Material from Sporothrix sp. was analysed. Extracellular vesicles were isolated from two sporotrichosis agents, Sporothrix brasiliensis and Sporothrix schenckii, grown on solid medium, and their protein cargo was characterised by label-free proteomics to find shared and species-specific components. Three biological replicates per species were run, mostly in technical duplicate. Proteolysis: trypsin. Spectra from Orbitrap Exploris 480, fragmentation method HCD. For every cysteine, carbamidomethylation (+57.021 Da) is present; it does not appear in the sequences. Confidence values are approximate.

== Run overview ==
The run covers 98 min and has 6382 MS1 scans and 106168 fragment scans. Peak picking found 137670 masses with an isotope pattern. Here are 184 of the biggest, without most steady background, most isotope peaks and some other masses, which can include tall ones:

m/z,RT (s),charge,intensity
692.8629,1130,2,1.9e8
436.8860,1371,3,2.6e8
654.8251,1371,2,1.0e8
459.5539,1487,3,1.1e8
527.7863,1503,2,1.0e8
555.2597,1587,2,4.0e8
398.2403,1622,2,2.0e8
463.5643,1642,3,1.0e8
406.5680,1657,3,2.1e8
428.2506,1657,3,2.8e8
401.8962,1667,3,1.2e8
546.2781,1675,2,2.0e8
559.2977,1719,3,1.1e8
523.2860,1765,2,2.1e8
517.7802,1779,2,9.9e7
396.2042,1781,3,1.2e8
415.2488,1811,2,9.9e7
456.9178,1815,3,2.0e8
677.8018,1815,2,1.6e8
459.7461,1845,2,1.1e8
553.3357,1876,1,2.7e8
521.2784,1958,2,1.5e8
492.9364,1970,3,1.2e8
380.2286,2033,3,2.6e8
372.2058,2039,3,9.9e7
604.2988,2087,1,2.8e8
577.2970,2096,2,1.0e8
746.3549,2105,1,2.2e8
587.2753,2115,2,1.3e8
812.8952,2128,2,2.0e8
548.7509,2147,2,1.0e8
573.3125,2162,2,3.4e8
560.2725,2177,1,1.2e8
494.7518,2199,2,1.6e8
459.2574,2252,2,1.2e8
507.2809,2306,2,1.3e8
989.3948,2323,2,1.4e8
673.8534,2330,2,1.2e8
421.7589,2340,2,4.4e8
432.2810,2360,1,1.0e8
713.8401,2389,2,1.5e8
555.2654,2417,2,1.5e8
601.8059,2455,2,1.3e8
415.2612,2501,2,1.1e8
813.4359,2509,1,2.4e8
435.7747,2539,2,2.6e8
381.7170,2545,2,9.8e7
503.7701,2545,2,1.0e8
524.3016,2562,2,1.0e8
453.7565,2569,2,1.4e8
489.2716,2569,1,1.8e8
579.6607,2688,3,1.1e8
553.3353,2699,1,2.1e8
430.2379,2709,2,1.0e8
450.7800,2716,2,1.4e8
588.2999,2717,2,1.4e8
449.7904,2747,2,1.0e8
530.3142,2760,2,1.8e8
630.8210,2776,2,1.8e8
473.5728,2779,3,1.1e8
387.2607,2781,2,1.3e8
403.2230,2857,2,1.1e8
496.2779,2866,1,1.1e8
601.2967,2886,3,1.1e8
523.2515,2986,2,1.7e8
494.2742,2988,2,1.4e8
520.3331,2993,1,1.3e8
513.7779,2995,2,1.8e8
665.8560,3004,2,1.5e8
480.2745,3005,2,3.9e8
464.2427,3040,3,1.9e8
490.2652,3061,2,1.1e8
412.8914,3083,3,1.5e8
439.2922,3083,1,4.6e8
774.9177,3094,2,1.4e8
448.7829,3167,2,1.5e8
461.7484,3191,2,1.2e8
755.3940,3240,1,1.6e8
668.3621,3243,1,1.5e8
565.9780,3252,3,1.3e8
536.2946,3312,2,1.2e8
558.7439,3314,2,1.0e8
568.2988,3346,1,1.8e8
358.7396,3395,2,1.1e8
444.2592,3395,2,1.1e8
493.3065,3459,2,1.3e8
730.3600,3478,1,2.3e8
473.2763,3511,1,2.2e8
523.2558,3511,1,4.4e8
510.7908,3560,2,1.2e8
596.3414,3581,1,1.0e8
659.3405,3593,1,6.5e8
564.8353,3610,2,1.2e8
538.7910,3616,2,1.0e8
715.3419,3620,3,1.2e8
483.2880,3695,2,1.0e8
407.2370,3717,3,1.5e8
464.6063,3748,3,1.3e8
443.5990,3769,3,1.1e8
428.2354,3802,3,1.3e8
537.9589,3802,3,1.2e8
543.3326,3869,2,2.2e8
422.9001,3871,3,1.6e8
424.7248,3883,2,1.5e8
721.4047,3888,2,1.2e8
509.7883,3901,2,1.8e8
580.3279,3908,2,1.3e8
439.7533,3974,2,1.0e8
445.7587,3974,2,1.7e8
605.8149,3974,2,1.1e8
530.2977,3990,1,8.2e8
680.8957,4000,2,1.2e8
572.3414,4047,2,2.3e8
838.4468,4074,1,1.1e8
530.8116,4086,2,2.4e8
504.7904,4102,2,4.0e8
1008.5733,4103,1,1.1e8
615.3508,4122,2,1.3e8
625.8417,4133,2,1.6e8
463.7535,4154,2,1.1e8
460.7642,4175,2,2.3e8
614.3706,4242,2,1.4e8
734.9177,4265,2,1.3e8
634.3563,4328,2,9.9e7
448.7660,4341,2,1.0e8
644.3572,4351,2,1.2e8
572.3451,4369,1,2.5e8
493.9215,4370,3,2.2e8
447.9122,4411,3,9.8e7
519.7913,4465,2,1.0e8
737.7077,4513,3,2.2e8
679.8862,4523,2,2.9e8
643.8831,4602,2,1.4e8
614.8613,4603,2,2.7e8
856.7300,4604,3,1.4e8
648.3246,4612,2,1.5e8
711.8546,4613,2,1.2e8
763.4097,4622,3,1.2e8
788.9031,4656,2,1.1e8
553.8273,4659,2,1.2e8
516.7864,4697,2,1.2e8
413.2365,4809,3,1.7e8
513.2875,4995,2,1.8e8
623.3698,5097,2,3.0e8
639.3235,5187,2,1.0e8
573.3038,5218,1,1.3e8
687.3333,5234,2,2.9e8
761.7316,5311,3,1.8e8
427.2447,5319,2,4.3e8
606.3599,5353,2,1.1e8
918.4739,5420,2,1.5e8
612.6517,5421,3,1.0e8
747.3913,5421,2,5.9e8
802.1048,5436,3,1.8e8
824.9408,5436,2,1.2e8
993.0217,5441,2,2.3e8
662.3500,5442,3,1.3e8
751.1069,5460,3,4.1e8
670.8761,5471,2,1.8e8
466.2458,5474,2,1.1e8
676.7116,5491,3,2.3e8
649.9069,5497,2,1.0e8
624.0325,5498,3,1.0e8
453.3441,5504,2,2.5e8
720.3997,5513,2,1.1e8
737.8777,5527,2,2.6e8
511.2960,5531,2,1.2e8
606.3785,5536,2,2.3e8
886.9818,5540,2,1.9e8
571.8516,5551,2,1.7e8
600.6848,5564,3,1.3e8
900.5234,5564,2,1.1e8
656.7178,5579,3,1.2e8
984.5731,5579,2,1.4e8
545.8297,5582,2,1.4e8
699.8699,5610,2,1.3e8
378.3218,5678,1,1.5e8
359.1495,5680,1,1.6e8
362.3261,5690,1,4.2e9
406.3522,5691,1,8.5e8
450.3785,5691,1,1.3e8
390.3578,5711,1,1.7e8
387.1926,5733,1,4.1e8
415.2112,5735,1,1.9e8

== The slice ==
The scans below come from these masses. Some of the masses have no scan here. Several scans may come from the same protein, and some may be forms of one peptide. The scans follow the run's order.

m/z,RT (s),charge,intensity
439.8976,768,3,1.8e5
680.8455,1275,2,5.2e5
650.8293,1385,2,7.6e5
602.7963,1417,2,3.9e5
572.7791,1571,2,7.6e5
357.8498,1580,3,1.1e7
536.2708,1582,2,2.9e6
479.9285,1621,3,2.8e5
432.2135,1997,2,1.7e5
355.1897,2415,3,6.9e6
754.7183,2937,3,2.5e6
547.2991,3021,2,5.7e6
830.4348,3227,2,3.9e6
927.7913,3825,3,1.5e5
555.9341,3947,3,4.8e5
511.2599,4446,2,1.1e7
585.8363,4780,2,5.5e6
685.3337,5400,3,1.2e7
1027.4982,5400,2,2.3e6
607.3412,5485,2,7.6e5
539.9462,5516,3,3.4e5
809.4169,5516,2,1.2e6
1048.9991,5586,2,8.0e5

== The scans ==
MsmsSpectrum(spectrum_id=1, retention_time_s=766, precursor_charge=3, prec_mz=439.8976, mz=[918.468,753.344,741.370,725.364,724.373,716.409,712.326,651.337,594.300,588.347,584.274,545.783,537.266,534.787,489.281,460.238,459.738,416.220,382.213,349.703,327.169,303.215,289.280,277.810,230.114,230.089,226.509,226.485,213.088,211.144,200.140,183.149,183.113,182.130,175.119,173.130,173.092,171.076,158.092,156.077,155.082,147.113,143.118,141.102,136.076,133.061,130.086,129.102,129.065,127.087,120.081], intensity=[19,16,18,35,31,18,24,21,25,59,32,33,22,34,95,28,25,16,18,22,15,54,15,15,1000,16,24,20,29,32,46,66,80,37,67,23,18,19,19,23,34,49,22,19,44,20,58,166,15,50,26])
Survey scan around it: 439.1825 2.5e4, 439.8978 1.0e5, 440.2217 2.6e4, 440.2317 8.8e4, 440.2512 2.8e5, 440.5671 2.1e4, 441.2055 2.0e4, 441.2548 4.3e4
Proposed peptides:
- QVATSDQVGEKR - 99%
Source protein: L-type lectin-like domain-containing protein (SEUCBS140593_002641, A0ABP0B8Z7, Sporothrix eucalyptigena)
Fragment annotation: [(175.119, "y1 +R"), (303.215, "y2 +K"), (489.281, "y4 +GE"), (588.347, "y5 +V"), (716.409, "y6 +Q"), (416.220, "y7++ +D"), (918.468, "y8 +S"), (459.738, "y8++"), (545.783, "y10++ +AT"), (158.092, "y1-NH3"), (349.703, "y6-H2O++"), (537.266, "y10-NH3++"), (382.213, "b4-H2O"), (584.274, "b6-H2O"), (712.326, "b7-H2O"), (200.140, "a2"), (460.238, "y8++ M+1")]

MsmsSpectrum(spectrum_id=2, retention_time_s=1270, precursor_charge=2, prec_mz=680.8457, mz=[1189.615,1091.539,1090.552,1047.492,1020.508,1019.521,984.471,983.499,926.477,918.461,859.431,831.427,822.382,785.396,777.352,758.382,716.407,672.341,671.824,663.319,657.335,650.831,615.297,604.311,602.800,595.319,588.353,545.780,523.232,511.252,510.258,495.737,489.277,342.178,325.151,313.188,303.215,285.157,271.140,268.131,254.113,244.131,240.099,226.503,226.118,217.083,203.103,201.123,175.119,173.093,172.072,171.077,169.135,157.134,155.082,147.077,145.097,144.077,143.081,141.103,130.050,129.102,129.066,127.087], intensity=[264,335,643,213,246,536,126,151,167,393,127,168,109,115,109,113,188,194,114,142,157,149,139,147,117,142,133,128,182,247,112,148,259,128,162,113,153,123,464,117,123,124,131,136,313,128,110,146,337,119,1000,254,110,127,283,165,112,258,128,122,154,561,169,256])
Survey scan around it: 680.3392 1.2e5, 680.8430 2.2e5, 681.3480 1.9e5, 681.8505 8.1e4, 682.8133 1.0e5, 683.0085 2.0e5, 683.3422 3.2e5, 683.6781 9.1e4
Against scan 1, this peptide measures about 43.01 Da heavier. The peaks in common include that scan's y1, y2, y4, y5, y6, y8 and y10++.
Proposed peptides:
- [Carbamyl]-QVATSDQVGEKR - 85%
Source protein: L-type lectin-like domain-containing protein (SEUCBS140593_002641, A0ABP0B8Z7, Sporothrix eucalyptigena)
Fragment annotation: [(175.119, "y1 +R"), (303.215, "y2 +K"), (489.277, "y4 +GE"), (588.353, "y5 +V"), (716.407, "y6 +Q"), (831.427, "y7 +D"), (918.461, "y8 +S"), (1019.521, "y9 +T"), (510.258, "y9++"), (1090.552, "y10 +A"), (545.780, "y10++"), (1189.615, "y11 +V"), (595.319, "y11++"), (172.072, "b1 +[Carbamyl]-Q"), (271.140, "b2 +V"), (342.178, "b3 +A"), (254.113, "b2-NH3"), (325.151, "b3-NH3"), (144.077, "a1"), (672.341, "precursor-NH3++"), (145.097, "int(AT-CO)"), (155.082, "int(AT-H2O)"), (173.093, "int(AT)"), (285.157, "int(QVG)")]

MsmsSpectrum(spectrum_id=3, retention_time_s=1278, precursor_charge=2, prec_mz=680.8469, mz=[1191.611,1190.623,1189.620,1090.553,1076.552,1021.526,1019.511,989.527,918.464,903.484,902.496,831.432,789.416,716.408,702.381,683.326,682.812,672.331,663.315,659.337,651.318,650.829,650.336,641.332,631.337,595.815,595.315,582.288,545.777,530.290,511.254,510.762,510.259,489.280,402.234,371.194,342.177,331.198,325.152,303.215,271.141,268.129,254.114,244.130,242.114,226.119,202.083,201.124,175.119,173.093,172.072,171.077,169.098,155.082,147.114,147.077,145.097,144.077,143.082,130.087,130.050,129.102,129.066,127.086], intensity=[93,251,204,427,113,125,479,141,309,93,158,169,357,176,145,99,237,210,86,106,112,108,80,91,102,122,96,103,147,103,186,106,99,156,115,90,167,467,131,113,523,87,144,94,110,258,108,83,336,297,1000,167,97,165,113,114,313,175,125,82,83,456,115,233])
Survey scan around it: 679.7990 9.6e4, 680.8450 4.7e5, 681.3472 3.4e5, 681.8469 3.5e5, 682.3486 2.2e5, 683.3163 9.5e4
Same precursor as scan 2 and at about the same time. Shared peaks include that scan's y7, y8, y9, y9++, y10, y10++, y11 and y11++.
Proposed peptides:
- [Carbamyl]-QVATSDQVGEKR - 80%
Source protein: L-type lectin-like domain-containing protein (SEUCBS140593_002641, A0ABP0B8Z7, Sporothrix eucalyptigena), if the peptide is right
Fragment annotation: [(175.119, "y1 +R"), (303.215, "y2 +K"), (489.280, "y4 +GE"), (716.408, "y6 +QV"), (831.432, "y7 +D"), (918.464, "y8 +S"), (1019.511, "y9 +T"), (510.259, "y9++"), (1090.553, "y10 +A"), (545.777, "y10++"), (1189.620, "y11 +V"), (595.315, "y11++"), (172.072, "b1 +[Carbamyl]-Q"), (271.141, "b2 +V"), (342.177, "b3 +A"), (254.114, "b2-NH3"), (325.152, "b3-NH3"), (144.077, "a1"), (672.331, "precursor-NH3++"), (145.097, "int(AT-CO)"), (155.082, "int(AT-H2O)"), (173.093, "int(AT)"), (510.762, "y9++ M+1"), (595.815, "y11++ M+1"), (1190.623, "y11 M+1")]

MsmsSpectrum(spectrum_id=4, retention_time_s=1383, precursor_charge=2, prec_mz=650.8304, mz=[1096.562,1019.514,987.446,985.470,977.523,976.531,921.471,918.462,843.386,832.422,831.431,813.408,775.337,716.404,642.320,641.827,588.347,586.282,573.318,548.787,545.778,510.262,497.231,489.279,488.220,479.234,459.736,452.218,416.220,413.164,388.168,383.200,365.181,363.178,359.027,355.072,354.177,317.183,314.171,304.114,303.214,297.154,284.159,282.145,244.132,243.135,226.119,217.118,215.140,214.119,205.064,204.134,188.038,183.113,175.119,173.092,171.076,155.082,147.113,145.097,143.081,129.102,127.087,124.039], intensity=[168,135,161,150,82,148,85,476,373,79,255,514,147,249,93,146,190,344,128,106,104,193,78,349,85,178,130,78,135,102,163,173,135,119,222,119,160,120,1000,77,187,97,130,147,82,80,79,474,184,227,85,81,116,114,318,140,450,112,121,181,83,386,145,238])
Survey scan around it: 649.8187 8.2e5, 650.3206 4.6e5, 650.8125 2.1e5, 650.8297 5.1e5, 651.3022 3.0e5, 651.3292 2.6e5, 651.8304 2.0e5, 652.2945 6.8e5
Compared with scan 1, this peptide measures about 17.02 Da lighter. The peaks in common include that scan's y2, y4, y5, y6, y7++, y8, y8++ and y10++.
Proposed peptides:
- [Gln->pyro-Glu]-QVATSDQVGEKR - 99%
Source protein: L-type lectin-like domain-containing protein (SEUCBS140593_002641, A0ABP0B8Z7, Sporothrix eucalyptigena)
Fragment annotation: [(175.119, "y1 +R"), (303.214, "y2 +K"), (489.279, "y4 +GE"), (588.347, "y5 +V"), (716.404, "y6 +Q"), (831.431, "y7 +D"), (416.220, "y7++"), (918.462, "y8 +S"), (459.736, "y8++"), (1019.514, "y9 +T"), (510.262, "y9++"), (545.778, "y10++ +A"), (282.145, "b3 +[Gln->pyro-Glu]-QVA"), (365.181, "b4-H2O"), (452.218, "b5-H2O"), (183.113, "a2"), (641.827, "precursor-H2O++"), (642.320, "precursor-NH3++"), (304.114, "int(TSD)")]

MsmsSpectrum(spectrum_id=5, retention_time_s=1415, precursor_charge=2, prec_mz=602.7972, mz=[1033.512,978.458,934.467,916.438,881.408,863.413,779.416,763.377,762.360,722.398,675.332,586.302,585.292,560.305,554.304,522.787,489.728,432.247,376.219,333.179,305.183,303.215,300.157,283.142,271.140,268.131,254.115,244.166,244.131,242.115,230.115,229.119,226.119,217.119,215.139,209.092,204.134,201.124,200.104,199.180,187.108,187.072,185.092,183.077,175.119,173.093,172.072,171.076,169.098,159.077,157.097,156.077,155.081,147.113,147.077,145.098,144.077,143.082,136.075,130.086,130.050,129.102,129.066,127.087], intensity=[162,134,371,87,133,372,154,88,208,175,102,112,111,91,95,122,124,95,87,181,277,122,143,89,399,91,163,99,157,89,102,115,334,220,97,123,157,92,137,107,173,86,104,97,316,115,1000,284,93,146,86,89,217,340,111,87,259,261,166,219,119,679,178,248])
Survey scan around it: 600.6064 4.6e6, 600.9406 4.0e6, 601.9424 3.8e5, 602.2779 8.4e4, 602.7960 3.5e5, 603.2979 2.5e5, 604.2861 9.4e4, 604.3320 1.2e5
Relative to scan 2, the neutral mass is about 156.10 Da lighter. Recurring here: scan 2's b1 and b2. Shifted by that mass: scan 2's y2 to 147.113 (y1 here), y4 to 333.179 (y3 here), y5 to 432.247 (y4 here), y6 to 560.305 (y5 here), y7 to 675.332 (y6 here).
Proposed peptides:
- [Carbamyl]-QVATSDQVGEK - 90%
Source protein: L-type lectin-like domain-containing protein (SEUCBS140593_002641, A0ABP0B8Z7, Sporothrix eucalyptigena)
Fragment annotation: [(147.113, "y1 +K"), (333.179, "y3 +GE"), (432.247, "y4 +V"), (560.305, "y5 +Q"), (675.332, "y6 +D"), (762.360, "y7 +S"), (863.413, "y8 +T"), (1033.512, "y10 +VA"), (172.072, "b1 +[Carbamyl]-Q"), (271.140, "b2 +V"), (129.102, "y1-H2O"), (130.086, "y1-NH3"), (916.438, "y9-H2O"), (254.115, "b2-NH3"), (144.077, "a1")]

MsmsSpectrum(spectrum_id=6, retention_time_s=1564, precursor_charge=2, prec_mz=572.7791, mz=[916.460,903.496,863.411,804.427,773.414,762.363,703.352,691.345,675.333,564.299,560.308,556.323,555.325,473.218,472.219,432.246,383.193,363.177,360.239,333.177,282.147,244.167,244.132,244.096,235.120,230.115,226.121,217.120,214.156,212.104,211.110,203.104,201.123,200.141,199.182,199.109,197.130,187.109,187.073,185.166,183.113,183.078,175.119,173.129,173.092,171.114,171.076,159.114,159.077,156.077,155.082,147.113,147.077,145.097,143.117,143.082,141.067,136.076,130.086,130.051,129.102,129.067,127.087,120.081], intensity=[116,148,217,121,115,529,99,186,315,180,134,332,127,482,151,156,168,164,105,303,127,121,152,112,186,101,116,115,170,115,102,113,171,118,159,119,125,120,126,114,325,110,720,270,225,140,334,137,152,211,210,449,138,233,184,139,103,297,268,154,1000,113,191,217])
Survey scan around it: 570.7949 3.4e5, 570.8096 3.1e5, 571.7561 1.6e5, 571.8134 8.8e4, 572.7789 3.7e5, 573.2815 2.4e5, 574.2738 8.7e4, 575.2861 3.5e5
Relative to scan 4, the neutral mass is about 156.10 Da lighter. The peaks in common include that scan's b3. Moved by the same mass: scan 4's y2 to 147.113 (y1 here), y4 to 333.177 (y3 here), y5 to 432.246 (y4 here), y6 to 560.308 (y5 here), y7 to 675.333 (y6 here).
Proposed peptides:
- [Gln->pyro-Glu]-QVATSDQVGEK - 99%
Source protein: L-type lectin-like domain-containing protein (SEUCBS140593_002641, A0ABP0B8Z7, Sporothrix eucalyptigena)
Fragment annotation: [(147.113, "y1 +K"), (333.177, "y3 +GE"), (432.246, "y4 +V"), (560.308, "y5 +Q"), (675.333, "y6 +D"), (762.363, "y7 +S"), (863.411, "y8 +T"), (211.110, "b2 +[Gln->pyro-Glu]-QV"), (282.147, "b3 +A"), (383.193, "b4 +T"), (129.102, "y1-H2O"), (130.086, "y1-NH3"), (183.113, "a2")]

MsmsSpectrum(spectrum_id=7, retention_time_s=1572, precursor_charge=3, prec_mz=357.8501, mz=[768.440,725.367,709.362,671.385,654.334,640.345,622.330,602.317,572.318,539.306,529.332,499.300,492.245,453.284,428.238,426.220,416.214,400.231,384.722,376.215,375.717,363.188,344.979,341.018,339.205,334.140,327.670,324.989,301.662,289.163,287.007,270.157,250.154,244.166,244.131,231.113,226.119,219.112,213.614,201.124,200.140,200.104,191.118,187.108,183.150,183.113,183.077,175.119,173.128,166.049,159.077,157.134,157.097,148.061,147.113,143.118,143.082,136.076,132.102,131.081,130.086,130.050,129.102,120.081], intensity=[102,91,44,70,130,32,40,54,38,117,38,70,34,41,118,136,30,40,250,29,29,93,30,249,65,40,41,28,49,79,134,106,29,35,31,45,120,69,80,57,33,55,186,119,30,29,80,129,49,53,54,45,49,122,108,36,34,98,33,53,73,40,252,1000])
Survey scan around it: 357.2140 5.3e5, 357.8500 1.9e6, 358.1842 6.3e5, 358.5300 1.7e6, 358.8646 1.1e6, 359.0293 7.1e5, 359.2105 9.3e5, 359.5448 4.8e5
Proposed peptides:
- AQFADLHNR - 99%
Source protein: L-type lectin-like domain-containing protein (SEUCBS140593_002641, A0ABP0B8Z7, Sporothrix eucalyptigena)
Fragment annotation: [(175.119, "y1 +R"), (289.163, "y2 +N"), (426.220, "y3 +H"), (213.614, "y3++"), (539.306, "y4 +L"), (270.157, "y4++"), (654.334, "y5 +D"), (327.670, "y5++"), (725.367, "y6 +A"), (363.188, "y6++"), (200.104, "b2 +AQ"), (492.245, "y8-NH3++"), (183.077, "b2-NH3"), (334.140, "int(FAD)"), (120.081, "imm. F")]

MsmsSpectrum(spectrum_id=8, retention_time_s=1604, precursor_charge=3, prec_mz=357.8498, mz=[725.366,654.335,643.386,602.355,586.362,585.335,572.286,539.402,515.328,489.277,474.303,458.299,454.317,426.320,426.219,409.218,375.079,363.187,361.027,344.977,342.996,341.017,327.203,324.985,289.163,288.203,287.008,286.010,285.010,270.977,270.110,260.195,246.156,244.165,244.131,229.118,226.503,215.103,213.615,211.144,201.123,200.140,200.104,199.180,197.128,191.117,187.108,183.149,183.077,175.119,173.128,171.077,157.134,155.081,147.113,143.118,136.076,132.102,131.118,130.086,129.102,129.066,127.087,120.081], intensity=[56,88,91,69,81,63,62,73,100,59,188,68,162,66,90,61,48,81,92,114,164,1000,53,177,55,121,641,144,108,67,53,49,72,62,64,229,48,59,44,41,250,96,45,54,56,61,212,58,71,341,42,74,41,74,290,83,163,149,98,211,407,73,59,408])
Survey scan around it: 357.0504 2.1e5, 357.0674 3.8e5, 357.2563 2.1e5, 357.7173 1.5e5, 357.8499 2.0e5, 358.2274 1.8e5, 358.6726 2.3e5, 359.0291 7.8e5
Same precursor as scan 7. Recurring here: scan 7's b2, y1, y2, y3, y3++, y5, y6 and y6++.
Proposed peptides:
- AQFADLHNR - 99%
Source protein: L-type lectin-like domain-containing protein (SEUCBS140593_002641, A0ABP0B8Z7, Sporothrix eucalyptigena)
Fragment annotation: [(175.119, "y1 +R"), (289.163, "y2 +N"), (426.219, "y3 +H"), (213.615, "y3++"), (654.335, "y5 +DL"), (725.366, "y6 +A"), (363.187, "y6++"), (200.104, "b2 +AQ"), (183.077, "b2-NH3"), (120.081, "imm. F")]

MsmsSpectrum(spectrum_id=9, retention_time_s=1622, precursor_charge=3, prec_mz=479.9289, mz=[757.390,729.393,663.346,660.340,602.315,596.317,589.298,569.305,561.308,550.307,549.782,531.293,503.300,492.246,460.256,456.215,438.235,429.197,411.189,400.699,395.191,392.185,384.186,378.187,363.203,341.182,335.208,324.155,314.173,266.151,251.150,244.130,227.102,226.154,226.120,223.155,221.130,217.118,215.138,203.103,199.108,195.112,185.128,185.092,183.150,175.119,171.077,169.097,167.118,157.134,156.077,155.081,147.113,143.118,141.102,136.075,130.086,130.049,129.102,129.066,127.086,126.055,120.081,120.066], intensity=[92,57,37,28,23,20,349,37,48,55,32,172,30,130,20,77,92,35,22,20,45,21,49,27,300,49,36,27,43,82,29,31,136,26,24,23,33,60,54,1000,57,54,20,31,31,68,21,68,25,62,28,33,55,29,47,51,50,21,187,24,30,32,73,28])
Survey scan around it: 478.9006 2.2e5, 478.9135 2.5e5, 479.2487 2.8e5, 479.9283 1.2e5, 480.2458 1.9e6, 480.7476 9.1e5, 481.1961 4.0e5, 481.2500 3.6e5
Proposed peptides: unknown

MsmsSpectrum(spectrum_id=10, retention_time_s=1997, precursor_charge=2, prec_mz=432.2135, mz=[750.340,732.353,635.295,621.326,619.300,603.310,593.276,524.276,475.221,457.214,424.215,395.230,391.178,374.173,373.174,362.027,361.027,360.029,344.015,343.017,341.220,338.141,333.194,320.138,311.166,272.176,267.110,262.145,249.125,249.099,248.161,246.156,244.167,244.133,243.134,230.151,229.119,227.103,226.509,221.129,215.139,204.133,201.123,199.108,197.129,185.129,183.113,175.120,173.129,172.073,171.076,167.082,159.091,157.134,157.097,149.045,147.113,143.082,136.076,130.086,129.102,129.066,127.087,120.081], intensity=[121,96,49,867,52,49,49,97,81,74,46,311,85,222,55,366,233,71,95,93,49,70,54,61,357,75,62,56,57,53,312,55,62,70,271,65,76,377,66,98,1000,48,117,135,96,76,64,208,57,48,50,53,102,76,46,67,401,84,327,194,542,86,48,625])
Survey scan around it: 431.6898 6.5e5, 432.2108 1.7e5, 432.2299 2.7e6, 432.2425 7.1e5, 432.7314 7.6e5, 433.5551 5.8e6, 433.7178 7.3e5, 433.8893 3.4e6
Proposed peptides:
- LDMIEDK - 90%
Source protein: L-type lectin-like domain-containing protein (SEUCBS140593_002641, A0ABP0B8Z7, Sporothrix eucalyptigena)
Fragment annotation: [(147.113, "y1 +K"), (262.145, "y2 +D"), (391.178, "y3 +E"), (635.295, "y5 +MI"), (750.340, "y6 +D"), (229.119, "b2 +LD"), (129.102, "y1-H2O"), (130.086, "y1-NH3"), (244.133, "y2-H2O"), (373.174, "y3-H2O"), (201.123, "a2")]

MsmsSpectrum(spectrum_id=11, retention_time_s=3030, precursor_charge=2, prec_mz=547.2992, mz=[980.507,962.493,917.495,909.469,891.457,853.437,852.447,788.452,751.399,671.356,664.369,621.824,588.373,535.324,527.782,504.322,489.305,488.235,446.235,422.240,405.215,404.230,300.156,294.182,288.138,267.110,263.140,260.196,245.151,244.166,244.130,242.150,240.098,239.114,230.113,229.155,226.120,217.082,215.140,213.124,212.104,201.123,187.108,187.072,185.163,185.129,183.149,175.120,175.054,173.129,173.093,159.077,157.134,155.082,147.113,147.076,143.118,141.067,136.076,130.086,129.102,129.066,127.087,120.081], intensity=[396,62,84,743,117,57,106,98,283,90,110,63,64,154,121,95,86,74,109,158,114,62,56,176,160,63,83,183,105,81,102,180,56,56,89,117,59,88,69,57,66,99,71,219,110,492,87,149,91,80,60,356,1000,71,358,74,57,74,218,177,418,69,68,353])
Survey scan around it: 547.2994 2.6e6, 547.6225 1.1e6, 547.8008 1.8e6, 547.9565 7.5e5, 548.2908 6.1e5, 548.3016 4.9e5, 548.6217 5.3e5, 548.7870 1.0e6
Proposed peptides:
- LAGTSELQFK - 99%
Source protein: PH domain-containing protein (SEUCBS140593_000358, A0ABP0AP71, Sporothrix eucalyptigena)
Fragment annotation: [(147.113, "y1 +K"), (294.182, "y2 +F"), (422.240, "y3 +Q"), (535.324, "y4 +L"), (664.369, "y5 +E"), (751.399, "y6 +S"), (852.447, "y7 +T"), (909.469, "y8 +G"), (980.507, "y9 +A"), (185.129, "b2 +LA"), (242.150, "b3 +G"), (129.102, "y1-H2O"), (130.086, "y1-NH3"), (404.230, "y3-H2O"), (405.215, "y3-NH3"), (891.457, "y8-H2O"), (446.235, "y8-H2O++"), (962.493, "y9-H2O"), (157.134, "a2"), (129.066, "int(AG)"), (141.067, "int(GT-H2O)"), (159.077, "int(GT)"), (212.104, "int(AGT-H2O)"), (217.082, "int(SE)"), (230.113, "int(AGT)"), (120.081, "imm. F")]

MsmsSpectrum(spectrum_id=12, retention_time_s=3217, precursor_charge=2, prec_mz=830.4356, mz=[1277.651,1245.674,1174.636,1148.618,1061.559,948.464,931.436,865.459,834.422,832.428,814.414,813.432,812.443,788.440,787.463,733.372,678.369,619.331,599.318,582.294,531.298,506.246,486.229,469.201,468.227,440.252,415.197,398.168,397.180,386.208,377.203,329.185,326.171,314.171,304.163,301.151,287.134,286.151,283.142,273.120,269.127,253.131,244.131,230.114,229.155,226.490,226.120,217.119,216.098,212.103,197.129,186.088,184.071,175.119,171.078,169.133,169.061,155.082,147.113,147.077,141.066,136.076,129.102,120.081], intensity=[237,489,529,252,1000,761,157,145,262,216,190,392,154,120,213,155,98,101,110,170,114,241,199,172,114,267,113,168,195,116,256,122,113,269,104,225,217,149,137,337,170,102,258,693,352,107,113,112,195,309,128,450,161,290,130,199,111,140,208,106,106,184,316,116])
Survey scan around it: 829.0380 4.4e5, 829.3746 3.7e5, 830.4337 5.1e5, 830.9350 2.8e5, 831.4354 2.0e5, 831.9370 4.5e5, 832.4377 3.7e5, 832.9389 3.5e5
Proposed peptides:
- ANTQALINTNLETEK - 99%
Source protein: PH domain-containing protein (SEUCBS140593_000358, A0ABP0AP71, Sporothrix eucalyptigena)
Fragment annotation: [(147.113, "y1 +K"), (377.203, "y3 +TE"), (506.246, "y4 +E"), (619.331, "y5 +L"), (733.372, "y6 +N"), (834.422, "y7 +T"), (948.464, "y8 +N"), (1061.559, "y9 +I"), (1174.636, "y10 +L"), (1245.674, "y11 +A"), (186.088, "b2 +AN"), (287.134, "b3 +T"), (415.197, "b4 +Q"), (486.229, "b5 +A"), (599.318, "b6 +L"), (129.102, "y1-H2O"), (931.436, "y8-NH3"), (678.369, "y12-H2O++"), (169.061, "b2-NH3"), (269.127, "b3-H2O"), (397.180, "b4-H2O"), (398.168, "b4-NH3"), (468.227, "b5-H2O"), (469.201, "b5-NH3"), (582.294, "b6-NH3"), (212.103, "int(TQ-H2O)"), (216.098, "int(NT)"), (230.114, "int(TQ)"), (283.142, "int(TQA-H2O)"), (301.151, "int(TQA)"), (329.185, "int(INT)")]

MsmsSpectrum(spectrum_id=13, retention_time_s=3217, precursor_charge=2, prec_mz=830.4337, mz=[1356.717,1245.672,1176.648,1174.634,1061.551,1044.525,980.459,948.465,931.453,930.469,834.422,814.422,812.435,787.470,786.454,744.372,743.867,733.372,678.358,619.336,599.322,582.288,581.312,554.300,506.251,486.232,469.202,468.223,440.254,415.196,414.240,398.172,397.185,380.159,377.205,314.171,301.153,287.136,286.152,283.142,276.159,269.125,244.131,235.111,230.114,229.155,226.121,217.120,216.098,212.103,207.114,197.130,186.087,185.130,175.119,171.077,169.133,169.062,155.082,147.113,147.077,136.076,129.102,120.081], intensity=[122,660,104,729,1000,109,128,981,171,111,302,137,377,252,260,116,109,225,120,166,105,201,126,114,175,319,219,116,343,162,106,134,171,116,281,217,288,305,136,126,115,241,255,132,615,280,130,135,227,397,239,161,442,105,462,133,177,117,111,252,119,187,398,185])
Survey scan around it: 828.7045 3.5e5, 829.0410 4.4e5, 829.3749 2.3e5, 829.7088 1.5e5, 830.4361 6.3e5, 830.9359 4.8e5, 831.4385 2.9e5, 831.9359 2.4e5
Same precursor as scan 12 and at about the same time. Shared peaks include scan 12's y4, y5, y6, y7, y8, y9, y10 and y11.
Proposed peptides:
- ANTQALINTNLETEK - 99%
Source protein: PH domain-containing protein (SEUCBS140593_000358, A0ABP0AP71, Sporothrix eucalyptigena)
Fragment annotation: [(147.113, "y1 +K"), (276.159, "y2 +E"), (377.205, "y3 +T"), (506.251, "y4 +E"), (619.336, "y5 +L"), (733.372, "y6 +N"), (834.422, "y7 +T"), (948.465, "y8 +N"), (1061.551, "y9 +I"), (1174.634, "y10 +L"), (1245.672, "y11 +A"), (186.087, "b2 +AN"), (287.136, "b3 +T"), (415.196, "b4 +Q"), (486.232, "b5 +A"), (599.322, "b6 +L"), (129.102, "y1-H2O"), (930.469, "y8-H2O"), (931.453, "y8-NH3"), (1044.525, "y9-NH3"), (1356.717, "y12-NH3"), (678.358, "y12-H2O++"), (169.062, "b2-NH3"), (269.125, "b3-H2O"), (397.185, "b4-H2O"), (398.172, "b4-NH3"), (468.223, "b5-H2O"), (469.202, "b5-NH3"), (581.312, "b6-H2O"), (582.288, "b6-NH3"), (185.130, "int(AL)"), (212.103, "int(TQ-H2O)"), (216.098, "int(NT)"), (230.114, "int(TQ)"), (283.142, "int(TQA-H2O)"), (301.153, "int(TQA)")]

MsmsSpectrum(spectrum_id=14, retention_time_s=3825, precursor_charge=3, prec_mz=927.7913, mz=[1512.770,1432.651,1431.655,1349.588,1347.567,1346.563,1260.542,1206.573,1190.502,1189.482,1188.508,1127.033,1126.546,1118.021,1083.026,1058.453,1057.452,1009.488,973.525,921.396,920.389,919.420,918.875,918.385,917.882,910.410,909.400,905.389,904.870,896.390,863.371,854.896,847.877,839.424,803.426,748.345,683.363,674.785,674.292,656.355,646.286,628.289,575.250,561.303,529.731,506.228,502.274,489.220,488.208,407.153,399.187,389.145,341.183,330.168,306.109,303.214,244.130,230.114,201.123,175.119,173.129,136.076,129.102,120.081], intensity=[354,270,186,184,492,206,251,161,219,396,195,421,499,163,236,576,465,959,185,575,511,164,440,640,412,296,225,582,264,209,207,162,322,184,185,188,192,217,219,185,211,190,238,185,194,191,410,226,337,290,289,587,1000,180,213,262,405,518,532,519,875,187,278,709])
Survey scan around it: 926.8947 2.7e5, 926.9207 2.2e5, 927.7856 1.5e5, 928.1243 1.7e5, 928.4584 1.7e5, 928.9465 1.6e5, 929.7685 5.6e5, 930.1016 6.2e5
Proposed peptides:
- TVESISFPNQDHQSTHAVIEGSLER - 90%
Source protein: PH domain-containing protein (SEUCBS140593_000358, A0ABP0AP71, Sporothrix eucalyptigena)
Fragment annotation: [(175.119, "y1 +R"), (561.303, "y5"), (803.426, "y7 +IE"), (973.525, "y9 +AV"), (1009.488, "y18++"), (1083.026, "y19++ +F"), (1126.546, "y20++ +S"), (201.123, "b2 +TV"), (330.168, "b3 +E"), (244.130, "y4-NH3++"), (1118.021, "y20-NH3++"), (399.187, "b4-H2O"), (896.390, "b16-NH3++"), (173.129, "a2"), (120.081, "imm. F")]

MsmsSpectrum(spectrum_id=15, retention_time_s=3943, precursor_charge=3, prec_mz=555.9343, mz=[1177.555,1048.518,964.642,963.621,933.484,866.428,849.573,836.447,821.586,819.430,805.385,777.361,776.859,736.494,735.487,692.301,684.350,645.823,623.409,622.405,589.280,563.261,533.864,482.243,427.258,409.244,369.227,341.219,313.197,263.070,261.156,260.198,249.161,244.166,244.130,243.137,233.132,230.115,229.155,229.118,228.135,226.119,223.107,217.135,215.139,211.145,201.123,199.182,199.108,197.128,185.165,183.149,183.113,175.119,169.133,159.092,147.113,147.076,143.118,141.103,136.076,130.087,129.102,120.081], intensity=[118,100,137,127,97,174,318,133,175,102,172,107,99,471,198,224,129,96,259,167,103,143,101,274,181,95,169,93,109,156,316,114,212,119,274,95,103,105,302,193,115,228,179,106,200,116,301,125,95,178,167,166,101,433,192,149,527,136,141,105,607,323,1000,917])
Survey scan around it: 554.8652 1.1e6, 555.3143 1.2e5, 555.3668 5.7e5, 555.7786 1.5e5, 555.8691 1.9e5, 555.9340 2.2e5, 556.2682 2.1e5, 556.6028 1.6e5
Proposed peptides:
- LDM[Oxidation]IEDKLEQMER - 99%
Source protein: L-type lectin-like domain-containing protein (SEUCBS140593_002641, A0ABP0B8Z7, Sporothrix eucalyptigena)
Fragment annotation: [(175.119, "y1 +R"), (563.261, "y4 +QME"), (692.301, "y5 +E"), (805.385, "y6 +L"), (933.484, "y7 +K"), (1048.518, "y8 +D"), (1177.555, "y9 +E"), (589.280, "y9++"), (645.823, "y10++ +I"), (776.859, "y12++ +DM[Oxidation]"), (229.118, "b2 +LD"), (201.123, "a2"), (777.361, "y12++ M+1")]

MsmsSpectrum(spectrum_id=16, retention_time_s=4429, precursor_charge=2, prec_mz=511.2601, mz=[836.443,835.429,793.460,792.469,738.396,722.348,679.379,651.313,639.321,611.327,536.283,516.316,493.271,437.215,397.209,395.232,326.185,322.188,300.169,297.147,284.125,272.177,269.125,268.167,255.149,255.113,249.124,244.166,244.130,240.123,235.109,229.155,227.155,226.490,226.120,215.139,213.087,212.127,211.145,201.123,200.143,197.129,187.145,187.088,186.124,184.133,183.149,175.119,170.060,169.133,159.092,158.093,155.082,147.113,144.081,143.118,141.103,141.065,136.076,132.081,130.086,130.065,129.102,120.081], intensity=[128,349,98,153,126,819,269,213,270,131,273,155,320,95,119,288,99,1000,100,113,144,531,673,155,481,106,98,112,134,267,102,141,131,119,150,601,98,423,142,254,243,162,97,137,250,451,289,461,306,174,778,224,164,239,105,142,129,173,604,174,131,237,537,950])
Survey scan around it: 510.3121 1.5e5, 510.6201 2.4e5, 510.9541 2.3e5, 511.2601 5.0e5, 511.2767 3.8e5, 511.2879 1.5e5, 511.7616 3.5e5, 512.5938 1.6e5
Proposed peptides:
- WLADVDFR - 99%
Source protein: L-type lectin-like domain-containing protein (SEUCBS140593_002641, A0ABP0B8Z7, Sporothrix eucalyptigena)
Fragment annotation: [(175.119, "y1 +R"), (322.188, "y2 +F"), (437.215, "y3 +D"), (536.283, "y4 +V"), (651.313, "y5 +D"), (722.348, "y6 +A"), (835.429, "y7 +L"), (300.169, "b2 +WL"), (158.093, "y1-NH3"), (272.177, "a2"), (120.081, "imm. F"), (159.092, "imm. W")]

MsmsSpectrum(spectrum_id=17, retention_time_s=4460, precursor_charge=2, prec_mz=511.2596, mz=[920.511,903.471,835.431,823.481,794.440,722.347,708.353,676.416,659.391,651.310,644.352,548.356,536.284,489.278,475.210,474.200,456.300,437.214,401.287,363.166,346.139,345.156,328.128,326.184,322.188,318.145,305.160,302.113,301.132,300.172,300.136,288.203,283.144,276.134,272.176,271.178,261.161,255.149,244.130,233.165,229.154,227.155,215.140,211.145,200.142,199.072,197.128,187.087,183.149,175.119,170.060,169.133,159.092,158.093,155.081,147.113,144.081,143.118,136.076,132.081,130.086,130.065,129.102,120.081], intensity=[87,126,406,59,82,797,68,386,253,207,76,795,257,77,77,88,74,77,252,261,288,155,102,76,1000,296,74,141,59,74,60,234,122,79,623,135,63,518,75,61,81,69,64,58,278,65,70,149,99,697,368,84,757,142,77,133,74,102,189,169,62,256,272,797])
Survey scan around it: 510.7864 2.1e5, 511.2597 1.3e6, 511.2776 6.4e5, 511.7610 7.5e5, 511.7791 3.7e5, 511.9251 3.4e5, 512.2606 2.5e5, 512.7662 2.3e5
Same precursor as scan 16. Recurring here: scan 16's b2, y1, y2, y3, y4, y5, y6 and y7.
Proposed peptides:
- WLADVDFR - 99%
Source protein: L-type lectin-like domain-containing protein (SEUCBS140593_002641, A0ABP0B8Z7, Sporothrix eucalyptigena)
Fragment annotation: [(175.119, "y1 +R"), (322.188, "y2 +F"), (437.214, "y3 +D"), (536.284, "y4 +V"), (651.310, "y5 +D"), (722.347, "y6 +A"), (835.431, "y7 +L"), (300.172, "b2 +WL"), (158.093, "y1-NH3"), (305.160, "y2-NH3"), (272.176, "a2"), (120.081, "imm. F"), (159.092, "imm. W")]

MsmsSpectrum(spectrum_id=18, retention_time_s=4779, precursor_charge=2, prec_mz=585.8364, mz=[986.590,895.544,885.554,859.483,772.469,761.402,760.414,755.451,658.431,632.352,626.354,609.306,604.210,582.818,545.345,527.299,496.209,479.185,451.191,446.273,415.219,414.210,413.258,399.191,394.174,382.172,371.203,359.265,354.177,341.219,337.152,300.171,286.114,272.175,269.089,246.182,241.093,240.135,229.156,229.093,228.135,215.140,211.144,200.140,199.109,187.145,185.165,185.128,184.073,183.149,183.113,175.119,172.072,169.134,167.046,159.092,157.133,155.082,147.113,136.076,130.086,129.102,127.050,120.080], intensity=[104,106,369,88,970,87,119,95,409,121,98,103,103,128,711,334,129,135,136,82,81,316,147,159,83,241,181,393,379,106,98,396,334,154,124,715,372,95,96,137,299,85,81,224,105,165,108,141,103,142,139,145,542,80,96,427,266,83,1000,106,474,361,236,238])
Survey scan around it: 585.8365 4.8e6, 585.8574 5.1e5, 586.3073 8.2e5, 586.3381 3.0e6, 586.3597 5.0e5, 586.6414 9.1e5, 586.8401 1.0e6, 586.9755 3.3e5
Proposed peptides:
- GGGNLNIWLVK - 99%
Source protein: L-type lectin-like domain-containing protein (SEUCBS140593_002641, A0ABP0B8Z7, Sporothrix eucalyptigena)
Fragment annotation: [(147.113, "y1 +K"), (246.182, "y2 +V"), (359.265, "y3 +L"), (545.345, "y4 +W"), (658.431, "y5 +I"), (772.469, "y6 +N"), (885.554, "y7 +L"), (172.072, "b3 +GGG"), (286.114, "b4 +N"), (129.102, "y1-H2O"), (130.086, "y1-NH3"), (229.156, "y2-NH3"), (755.451, "y6-NH3"), (269.089, "b4-NH3"), (382.172, "b5-NH3"), (496.209, "b6-NH3"), (609.306, "b7-NH3"), (200.140, "int(NL-CO)"), (228.135, "int(NL)"), (229.093, "int(GGN)"), (272.175, "int(IW-CO)"), (300.171, "int(IW)"), (341.219, "int(LNI)"), (414.210, "int(NIW)"), (527.299, "int(LNIW)"), (159.092, "imm. W")]

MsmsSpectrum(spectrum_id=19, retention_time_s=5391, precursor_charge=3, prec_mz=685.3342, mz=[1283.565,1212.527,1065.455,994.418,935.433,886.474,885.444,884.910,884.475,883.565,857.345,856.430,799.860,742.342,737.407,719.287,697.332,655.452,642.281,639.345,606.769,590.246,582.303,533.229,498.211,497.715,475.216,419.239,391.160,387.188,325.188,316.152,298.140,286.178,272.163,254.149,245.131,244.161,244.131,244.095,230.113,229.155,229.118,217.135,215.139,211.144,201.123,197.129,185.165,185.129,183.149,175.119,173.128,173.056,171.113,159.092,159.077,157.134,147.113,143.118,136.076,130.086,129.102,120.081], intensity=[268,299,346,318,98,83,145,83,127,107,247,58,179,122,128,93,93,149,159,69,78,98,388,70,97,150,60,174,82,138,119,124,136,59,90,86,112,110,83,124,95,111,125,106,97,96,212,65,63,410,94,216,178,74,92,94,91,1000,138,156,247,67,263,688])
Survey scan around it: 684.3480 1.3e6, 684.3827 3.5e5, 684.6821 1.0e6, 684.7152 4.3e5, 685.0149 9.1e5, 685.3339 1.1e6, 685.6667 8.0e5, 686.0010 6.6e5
Proposed peptides:
- ALTGIDSLAFAHCDYPFR - 99%
Source protein: L-type lectin-like domain-containing protein (SEUCBS140593_002641, A0ABP0B8Z7, Sporothrix eucalyptigena)
Fragment annotation: [(175.119, "y1 +R"), (419.239, "y3 +PF"), (582.303, "y4 +Y"), (697.332, "y5 +D"), (994.418, "y7 +HC"), (497.715, "y7++"), (1065.455, "y8 +A"), (533.229, "y8++"), (1212.527, "y9 +F"), (606.769, "y9++"), (1283.565, "y10 +A"), (642.281, "y10++"), (742.342, "y12++ +SL"), (799.860, "y13++ +D"), (884.910, "y15++ +GI"), (935.433, "y16++ +T"), (185.129, "b2 +AL"), (286.178, "b3 +T"), (325.188, "b4-H2O"), (157.134, "a2"), (143.118, "int(GI-CO)"), (159.077, "int(TG)"), (171.113, "int(GI)"), (173.128, "int(SL-CO)"), (197.129, "int(LT-H2O)"), (201.123, "int(SL)"), (215.139, "int(LT)"), (217.135, "int(PF-CO)"), (229.118, "int(ID)"), (245.131, "int(PF)"), (254.149, "int(LTG-H2O)"), (272.163, "int(LTG)"), (298.140, "int(IDS-H2O)"), (316.152, "int(IDS)"), (387.188, "int(TGID)"), (120.081, "imm. F"), (136.076, "imm. Y")]

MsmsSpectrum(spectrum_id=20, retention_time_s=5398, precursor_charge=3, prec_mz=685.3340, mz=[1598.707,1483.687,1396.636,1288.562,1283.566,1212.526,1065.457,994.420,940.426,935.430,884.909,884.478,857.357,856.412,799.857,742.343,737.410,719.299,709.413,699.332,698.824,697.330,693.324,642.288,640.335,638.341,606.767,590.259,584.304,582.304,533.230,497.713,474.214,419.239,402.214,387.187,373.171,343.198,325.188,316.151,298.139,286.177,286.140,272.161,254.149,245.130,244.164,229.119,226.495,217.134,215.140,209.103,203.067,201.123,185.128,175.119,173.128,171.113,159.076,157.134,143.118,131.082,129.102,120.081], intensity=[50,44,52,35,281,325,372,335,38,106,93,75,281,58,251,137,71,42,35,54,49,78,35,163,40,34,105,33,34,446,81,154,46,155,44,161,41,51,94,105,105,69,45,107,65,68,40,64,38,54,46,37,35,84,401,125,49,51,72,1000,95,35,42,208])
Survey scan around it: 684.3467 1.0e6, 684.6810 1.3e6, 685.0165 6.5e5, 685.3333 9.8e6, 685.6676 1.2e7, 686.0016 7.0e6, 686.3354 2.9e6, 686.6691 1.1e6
The same precursor as scan 19 and at about the same time. Recurring here: scan 19's y9, y9++, y10, y10++, y12++, y13++, y15++ and y16++.
Proposed peptides:
- ALTGIDSLAFAHCDYPFR - 99%
Source protein: L-type lectin-like domain-containing protein (SEUCBS140593_002641, A0ABP0B8Z7, Sporothrix eucalyptigena)
Fragment annotation: [(175.119, "y1 +R"), (419.239, "y3 +PF"), (582.304, "y4 +Y"), (697.330, "y5 +D"), (857.357, "y6 +C"), (994.420, "y7 +H"), (497.713, "y7++"), (1065.457, "y8 +A"), (533.230, "y8++"), (1212.526, "y9 +F"), (606.767, "y9++"), (1283.566, "y10 +A"), (642.288, "y10++"), (1396.636, "y11 +L"), (698.824, "y11++"), (1483.687, "y12 +S"), (742.343, "y12++"), (1598.707, "y13 +D"), (799.857, "y13++"), (884.909, "y15++ +GI"), (935.430, "y16++ +T"), (185.128, "b2 +AL"), (286.177, "b3 +T"), (343.198, "b4 +G"), (402.214, "y3-NH3"), (325.188, "b4-H2O"), (640.335, "b7-H2O"), (157.134, "a2"), (131.082, "int(TG-CO)"), (143.118, "int(GI-CO)"), (159.076, "int(TG)"), (171.113, "int(GI)"), (173.128, "int(SL-CO)"), (201.123, "int(SL)"), (203.067, "int(DS)"), (209.103, "int(AH)"), (215.140, "int(LT)"), (217.134, "int(PF-CO)"), (229.119, "int(ID)"), (245.130, "int(PF)"), (254.149, "int(LTG-H2O)"), (272.161, "int(LTG)"), (286.140, "int(GID)"), (298.139, "int(IDS-H2O)"), (316.151, "int(IDS)"), (373.171, "int(GIDS)"), (387.187, "int(TGID)"), (120.081, "imm. F")]
Probable second peptide in the scan: NNRPGVVFPFVMAM[Oxidation]VGDGK, 3+, precursor 684.35. Ions: b6 638.341, y7 693.324, b7 737.410, b8 884.478

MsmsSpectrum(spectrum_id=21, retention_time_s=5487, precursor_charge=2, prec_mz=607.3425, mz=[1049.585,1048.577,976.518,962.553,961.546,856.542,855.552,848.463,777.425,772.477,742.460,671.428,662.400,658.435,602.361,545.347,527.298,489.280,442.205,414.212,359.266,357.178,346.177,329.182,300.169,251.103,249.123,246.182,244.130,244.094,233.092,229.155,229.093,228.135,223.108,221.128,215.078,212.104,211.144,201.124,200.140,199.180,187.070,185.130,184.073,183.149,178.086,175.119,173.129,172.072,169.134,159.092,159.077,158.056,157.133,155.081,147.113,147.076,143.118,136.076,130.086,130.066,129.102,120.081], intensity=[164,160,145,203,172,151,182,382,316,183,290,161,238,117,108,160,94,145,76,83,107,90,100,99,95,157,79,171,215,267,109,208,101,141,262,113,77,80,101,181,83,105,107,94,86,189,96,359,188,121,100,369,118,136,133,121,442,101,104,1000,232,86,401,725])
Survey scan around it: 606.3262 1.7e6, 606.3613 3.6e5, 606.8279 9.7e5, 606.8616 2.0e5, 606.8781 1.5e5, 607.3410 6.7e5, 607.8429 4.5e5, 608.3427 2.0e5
Relative to scan 18, this peptide measures about 43.01 Da heavier. The peaks in common include that scan's y1, y2, y3, y4, y5 and y6. Shifted by that mass: scan 18's b3 to 215.078.
Proposed peptides:
- [Carbamyl]-GGGNLNIWLVK - 85%
Source protein: L-type lectin-like domain-containing protein (SEUCBS140593_002641, A0ABP0B8Z7, Sporothrix eucalyptigena)
Fragment annotation: [(147.113, "y1 +K"), (246.182, "y2 +V"), (359.266, "y3 +L"), (545.347, "y4 +W"), (658.435, "y5 +I"), (772.477, "y6 +N"), (158.056, "b2 +[Carbamyl]-GG"), (215.078, "b3 +G"), (442.205, "b5 +NL"), (129.102, "y1-H2O"), (130.086, "y1-NH3"), (229.155, "y2-NH3"), (414.212, "a5"), (159.092, "imm. W")]

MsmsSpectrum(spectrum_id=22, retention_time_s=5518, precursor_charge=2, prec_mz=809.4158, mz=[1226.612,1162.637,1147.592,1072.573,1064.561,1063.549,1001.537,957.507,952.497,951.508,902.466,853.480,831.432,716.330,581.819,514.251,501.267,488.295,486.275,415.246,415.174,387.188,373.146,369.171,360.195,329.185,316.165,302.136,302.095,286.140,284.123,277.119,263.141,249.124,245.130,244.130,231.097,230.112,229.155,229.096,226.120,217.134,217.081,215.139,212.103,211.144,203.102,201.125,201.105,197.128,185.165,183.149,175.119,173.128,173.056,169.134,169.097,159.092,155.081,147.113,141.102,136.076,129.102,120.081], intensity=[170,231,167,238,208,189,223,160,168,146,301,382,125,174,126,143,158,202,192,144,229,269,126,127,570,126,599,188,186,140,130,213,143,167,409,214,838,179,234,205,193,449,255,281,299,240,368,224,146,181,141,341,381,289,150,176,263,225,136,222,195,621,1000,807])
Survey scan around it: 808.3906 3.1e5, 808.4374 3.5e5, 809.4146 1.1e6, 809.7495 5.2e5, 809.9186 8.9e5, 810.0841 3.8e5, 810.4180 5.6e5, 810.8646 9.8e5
Proposed peptides:
- TEAPFAVADDLKPML - 99%
Source protein: Succinyl-CoA:3-ketoacid-coenzyme A transferase (SEPCBS119000_004949, A0ABP0DUZ7, Sporothrix epigloea)
Fragment annotation: [(263.141, "y2 +ML"), (360.195, "y3 +P"), (488.295, "y4 +K"), (831.432, "y7 +DDL"), (902.466, "y8 +A"), (1001.537, "y9 +V"), (501.267, "y9++"), (1072.573, "y10 +A"), (231.097, "b2 +TE"), (302.136, "b3 +A"), (245.130, "y2-H2O"), (284.123, "b3-H2O"), (203.102, "a2"), (286.140, "int(VAD)"), (316.165, "int(APF)"), (486.275, "int(PFAVA)"), (120.081, "imm. F")]

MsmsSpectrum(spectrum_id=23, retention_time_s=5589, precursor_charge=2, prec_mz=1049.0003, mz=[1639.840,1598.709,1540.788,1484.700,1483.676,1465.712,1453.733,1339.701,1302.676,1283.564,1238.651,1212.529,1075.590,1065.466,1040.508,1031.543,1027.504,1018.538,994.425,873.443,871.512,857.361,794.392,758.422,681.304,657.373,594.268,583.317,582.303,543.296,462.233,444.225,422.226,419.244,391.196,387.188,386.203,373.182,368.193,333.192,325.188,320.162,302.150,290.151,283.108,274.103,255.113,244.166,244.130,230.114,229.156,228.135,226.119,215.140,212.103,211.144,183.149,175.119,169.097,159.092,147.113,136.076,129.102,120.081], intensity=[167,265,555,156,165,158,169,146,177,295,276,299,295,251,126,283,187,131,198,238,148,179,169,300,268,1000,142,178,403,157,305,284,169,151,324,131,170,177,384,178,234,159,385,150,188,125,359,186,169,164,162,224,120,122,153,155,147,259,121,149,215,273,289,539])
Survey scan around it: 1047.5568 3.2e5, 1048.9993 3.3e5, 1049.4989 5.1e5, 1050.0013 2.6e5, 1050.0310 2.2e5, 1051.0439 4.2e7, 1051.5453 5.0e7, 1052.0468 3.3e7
Against scan 19, the neutral mass is about 43.01 Da heavier. Recurring here: that scan's y1, y3, y4, y7, y8, y9 and y10. Shifted by that mass: scan 19's b2 to 228.135.
Proposed peptides:
- [Carbamyl]-ALTGIDSLAFAHCDYPFR - 90%
Source protein: L-type lectin-like domain-containing protein (SEUCBS140593_002641, A0ABP0B8Z7, Sporothrix eucalyptigena)
Fragment annotation: [(175.119, "y1 +R"), (419.244, "y3 +PF"), (582.303, "y4 +Y"), (857.361, "y6 +CD"), (994.425, "y7 +H"), (1065.466, "y8 +A"), (1212.529, "y9 +F"), (1283.564, "y10 +A"), (1483.676, "y12 +SL"), (1598.709, "y13 +D"), (228.135, "b2 +[Carbamyl]-AL"), (386.203, "b4 +TG"), (368.193, "b4-H2O"), (290.151, "int(AFA)"), (387.188, "int(TGID)"), (120.081, "imm. F"), (136.076, "imm. Y")]

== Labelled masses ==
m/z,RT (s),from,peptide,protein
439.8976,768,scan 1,QVATSDQVGEKR,L-type lectin-like domain-containing protein (A0ABP0B8Z7)
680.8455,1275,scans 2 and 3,[Carbamyl]-QVATSDQVGEKR,L-type lectin-like domain-containing protein (A0ABP0B8Z7)
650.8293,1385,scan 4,[Gln->pyro-Glu]-QVATSDQVGEKR,L-type lectin-like domain-containing protein (A0ABP0B8Z7)
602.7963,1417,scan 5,[Carbamyl]-QVATSDQVGEK,L-type lectin-like domain-containing protein (A0ABP0B8Z7)
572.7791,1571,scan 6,[Gln->pyro-Glu]-QVATSDQVGEK,L-type lectin-like domain-containing protein (A0ABP0B8Z7)
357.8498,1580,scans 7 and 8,AQFADLHNR,L-type lectin-like domain-containing protein (A0ABP0B8Z7)
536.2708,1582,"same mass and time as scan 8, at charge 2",AQFADLHNR,L-type lectin-like domain-containing protein (A0ABP0B8Z7)
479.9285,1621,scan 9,unassigned,-
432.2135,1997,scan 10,LDMIEDK,L-type lectin-like domain-containing protein (A0ABP0B8Z7)
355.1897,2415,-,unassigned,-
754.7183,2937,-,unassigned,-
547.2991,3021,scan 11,LAGTSELQFK,PH domain-containing protein (A0ABP0AP71)
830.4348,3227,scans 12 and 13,ANTQALINTNLETEK,PH domain-containing protein (A0ABP0AP71)
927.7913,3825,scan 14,TVESISFPNQDHQSTHAVIEGSLER,PH domain-containing protein (A0ABP0AP71)
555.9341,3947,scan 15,LDM[Oxidation]IEDKLEQMER,L-type lectin-like domain-containing protein (A0ABP0B8Z7)
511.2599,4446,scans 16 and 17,WLADVDFR,L-type lectin-like domain-containing protein (A0ABP0B8Z7)
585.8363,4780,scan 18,GGGNLNIWLVK,L-type lectin-like domain-containing protein (A0ABP0B8Z7)
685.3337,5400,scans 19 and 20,ALTGIDSLAFAHCDYPFR,L-type lectin-like domain-containing protein (A0ABP0B8Z7)
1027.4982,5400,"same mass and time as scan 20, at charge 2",ALTGIDSLAFAHCDYPFR,L-type lectin-like domain-containing protein (A0ABP0B8Z7)
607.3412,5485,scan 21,[Carbamyl]-GGGNLNIWLVK,L-type lectin-like domain-containing protein (A0ABP0B8Z7)
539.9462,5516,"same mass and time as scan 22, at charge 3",TEAPFAVADDLKPML,Succinyl-CoA:3-ketoacid-coenzyme A transferase (A0ABP0DUZ7)
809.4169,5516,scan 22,TEAPFAVADDLKPML,Succinyl-CoA:3-ketoacid-coenzyme A transferase (A0ABP0DUZ7)
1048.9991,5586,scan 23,[Carbamyl]-ALTGIDSLAFAHCDYPFR,L-type lectin-like domain-containing protein (A0ABP0B8Z7)

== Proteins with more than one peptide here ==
- Scans 1, 2, 4, 5, 6, 7, 8, 10, 15, 16, 17, 18, 19, 20, 21 and 23: 8 peptides of L-type lectin-like domain-containing protein (SEUCBS140593_002641, A0ABP0B8Z7, Sporothrix eucalyptigena). These scans cover residues 89-96, 103-113, 161-178, 312-320, 334-345 and 366-378 of its 455 residues. Scan 3 may belong here too.
- Scans 11, 12, 13 and 14: 3 peptides of PH domain-containing protein (SEUCBS140593_000358, A0ABP0AP71, Sporothrix eucalyptigena). These scans cover residues 104-118, 288-312 and 384-393 of its 547 residues.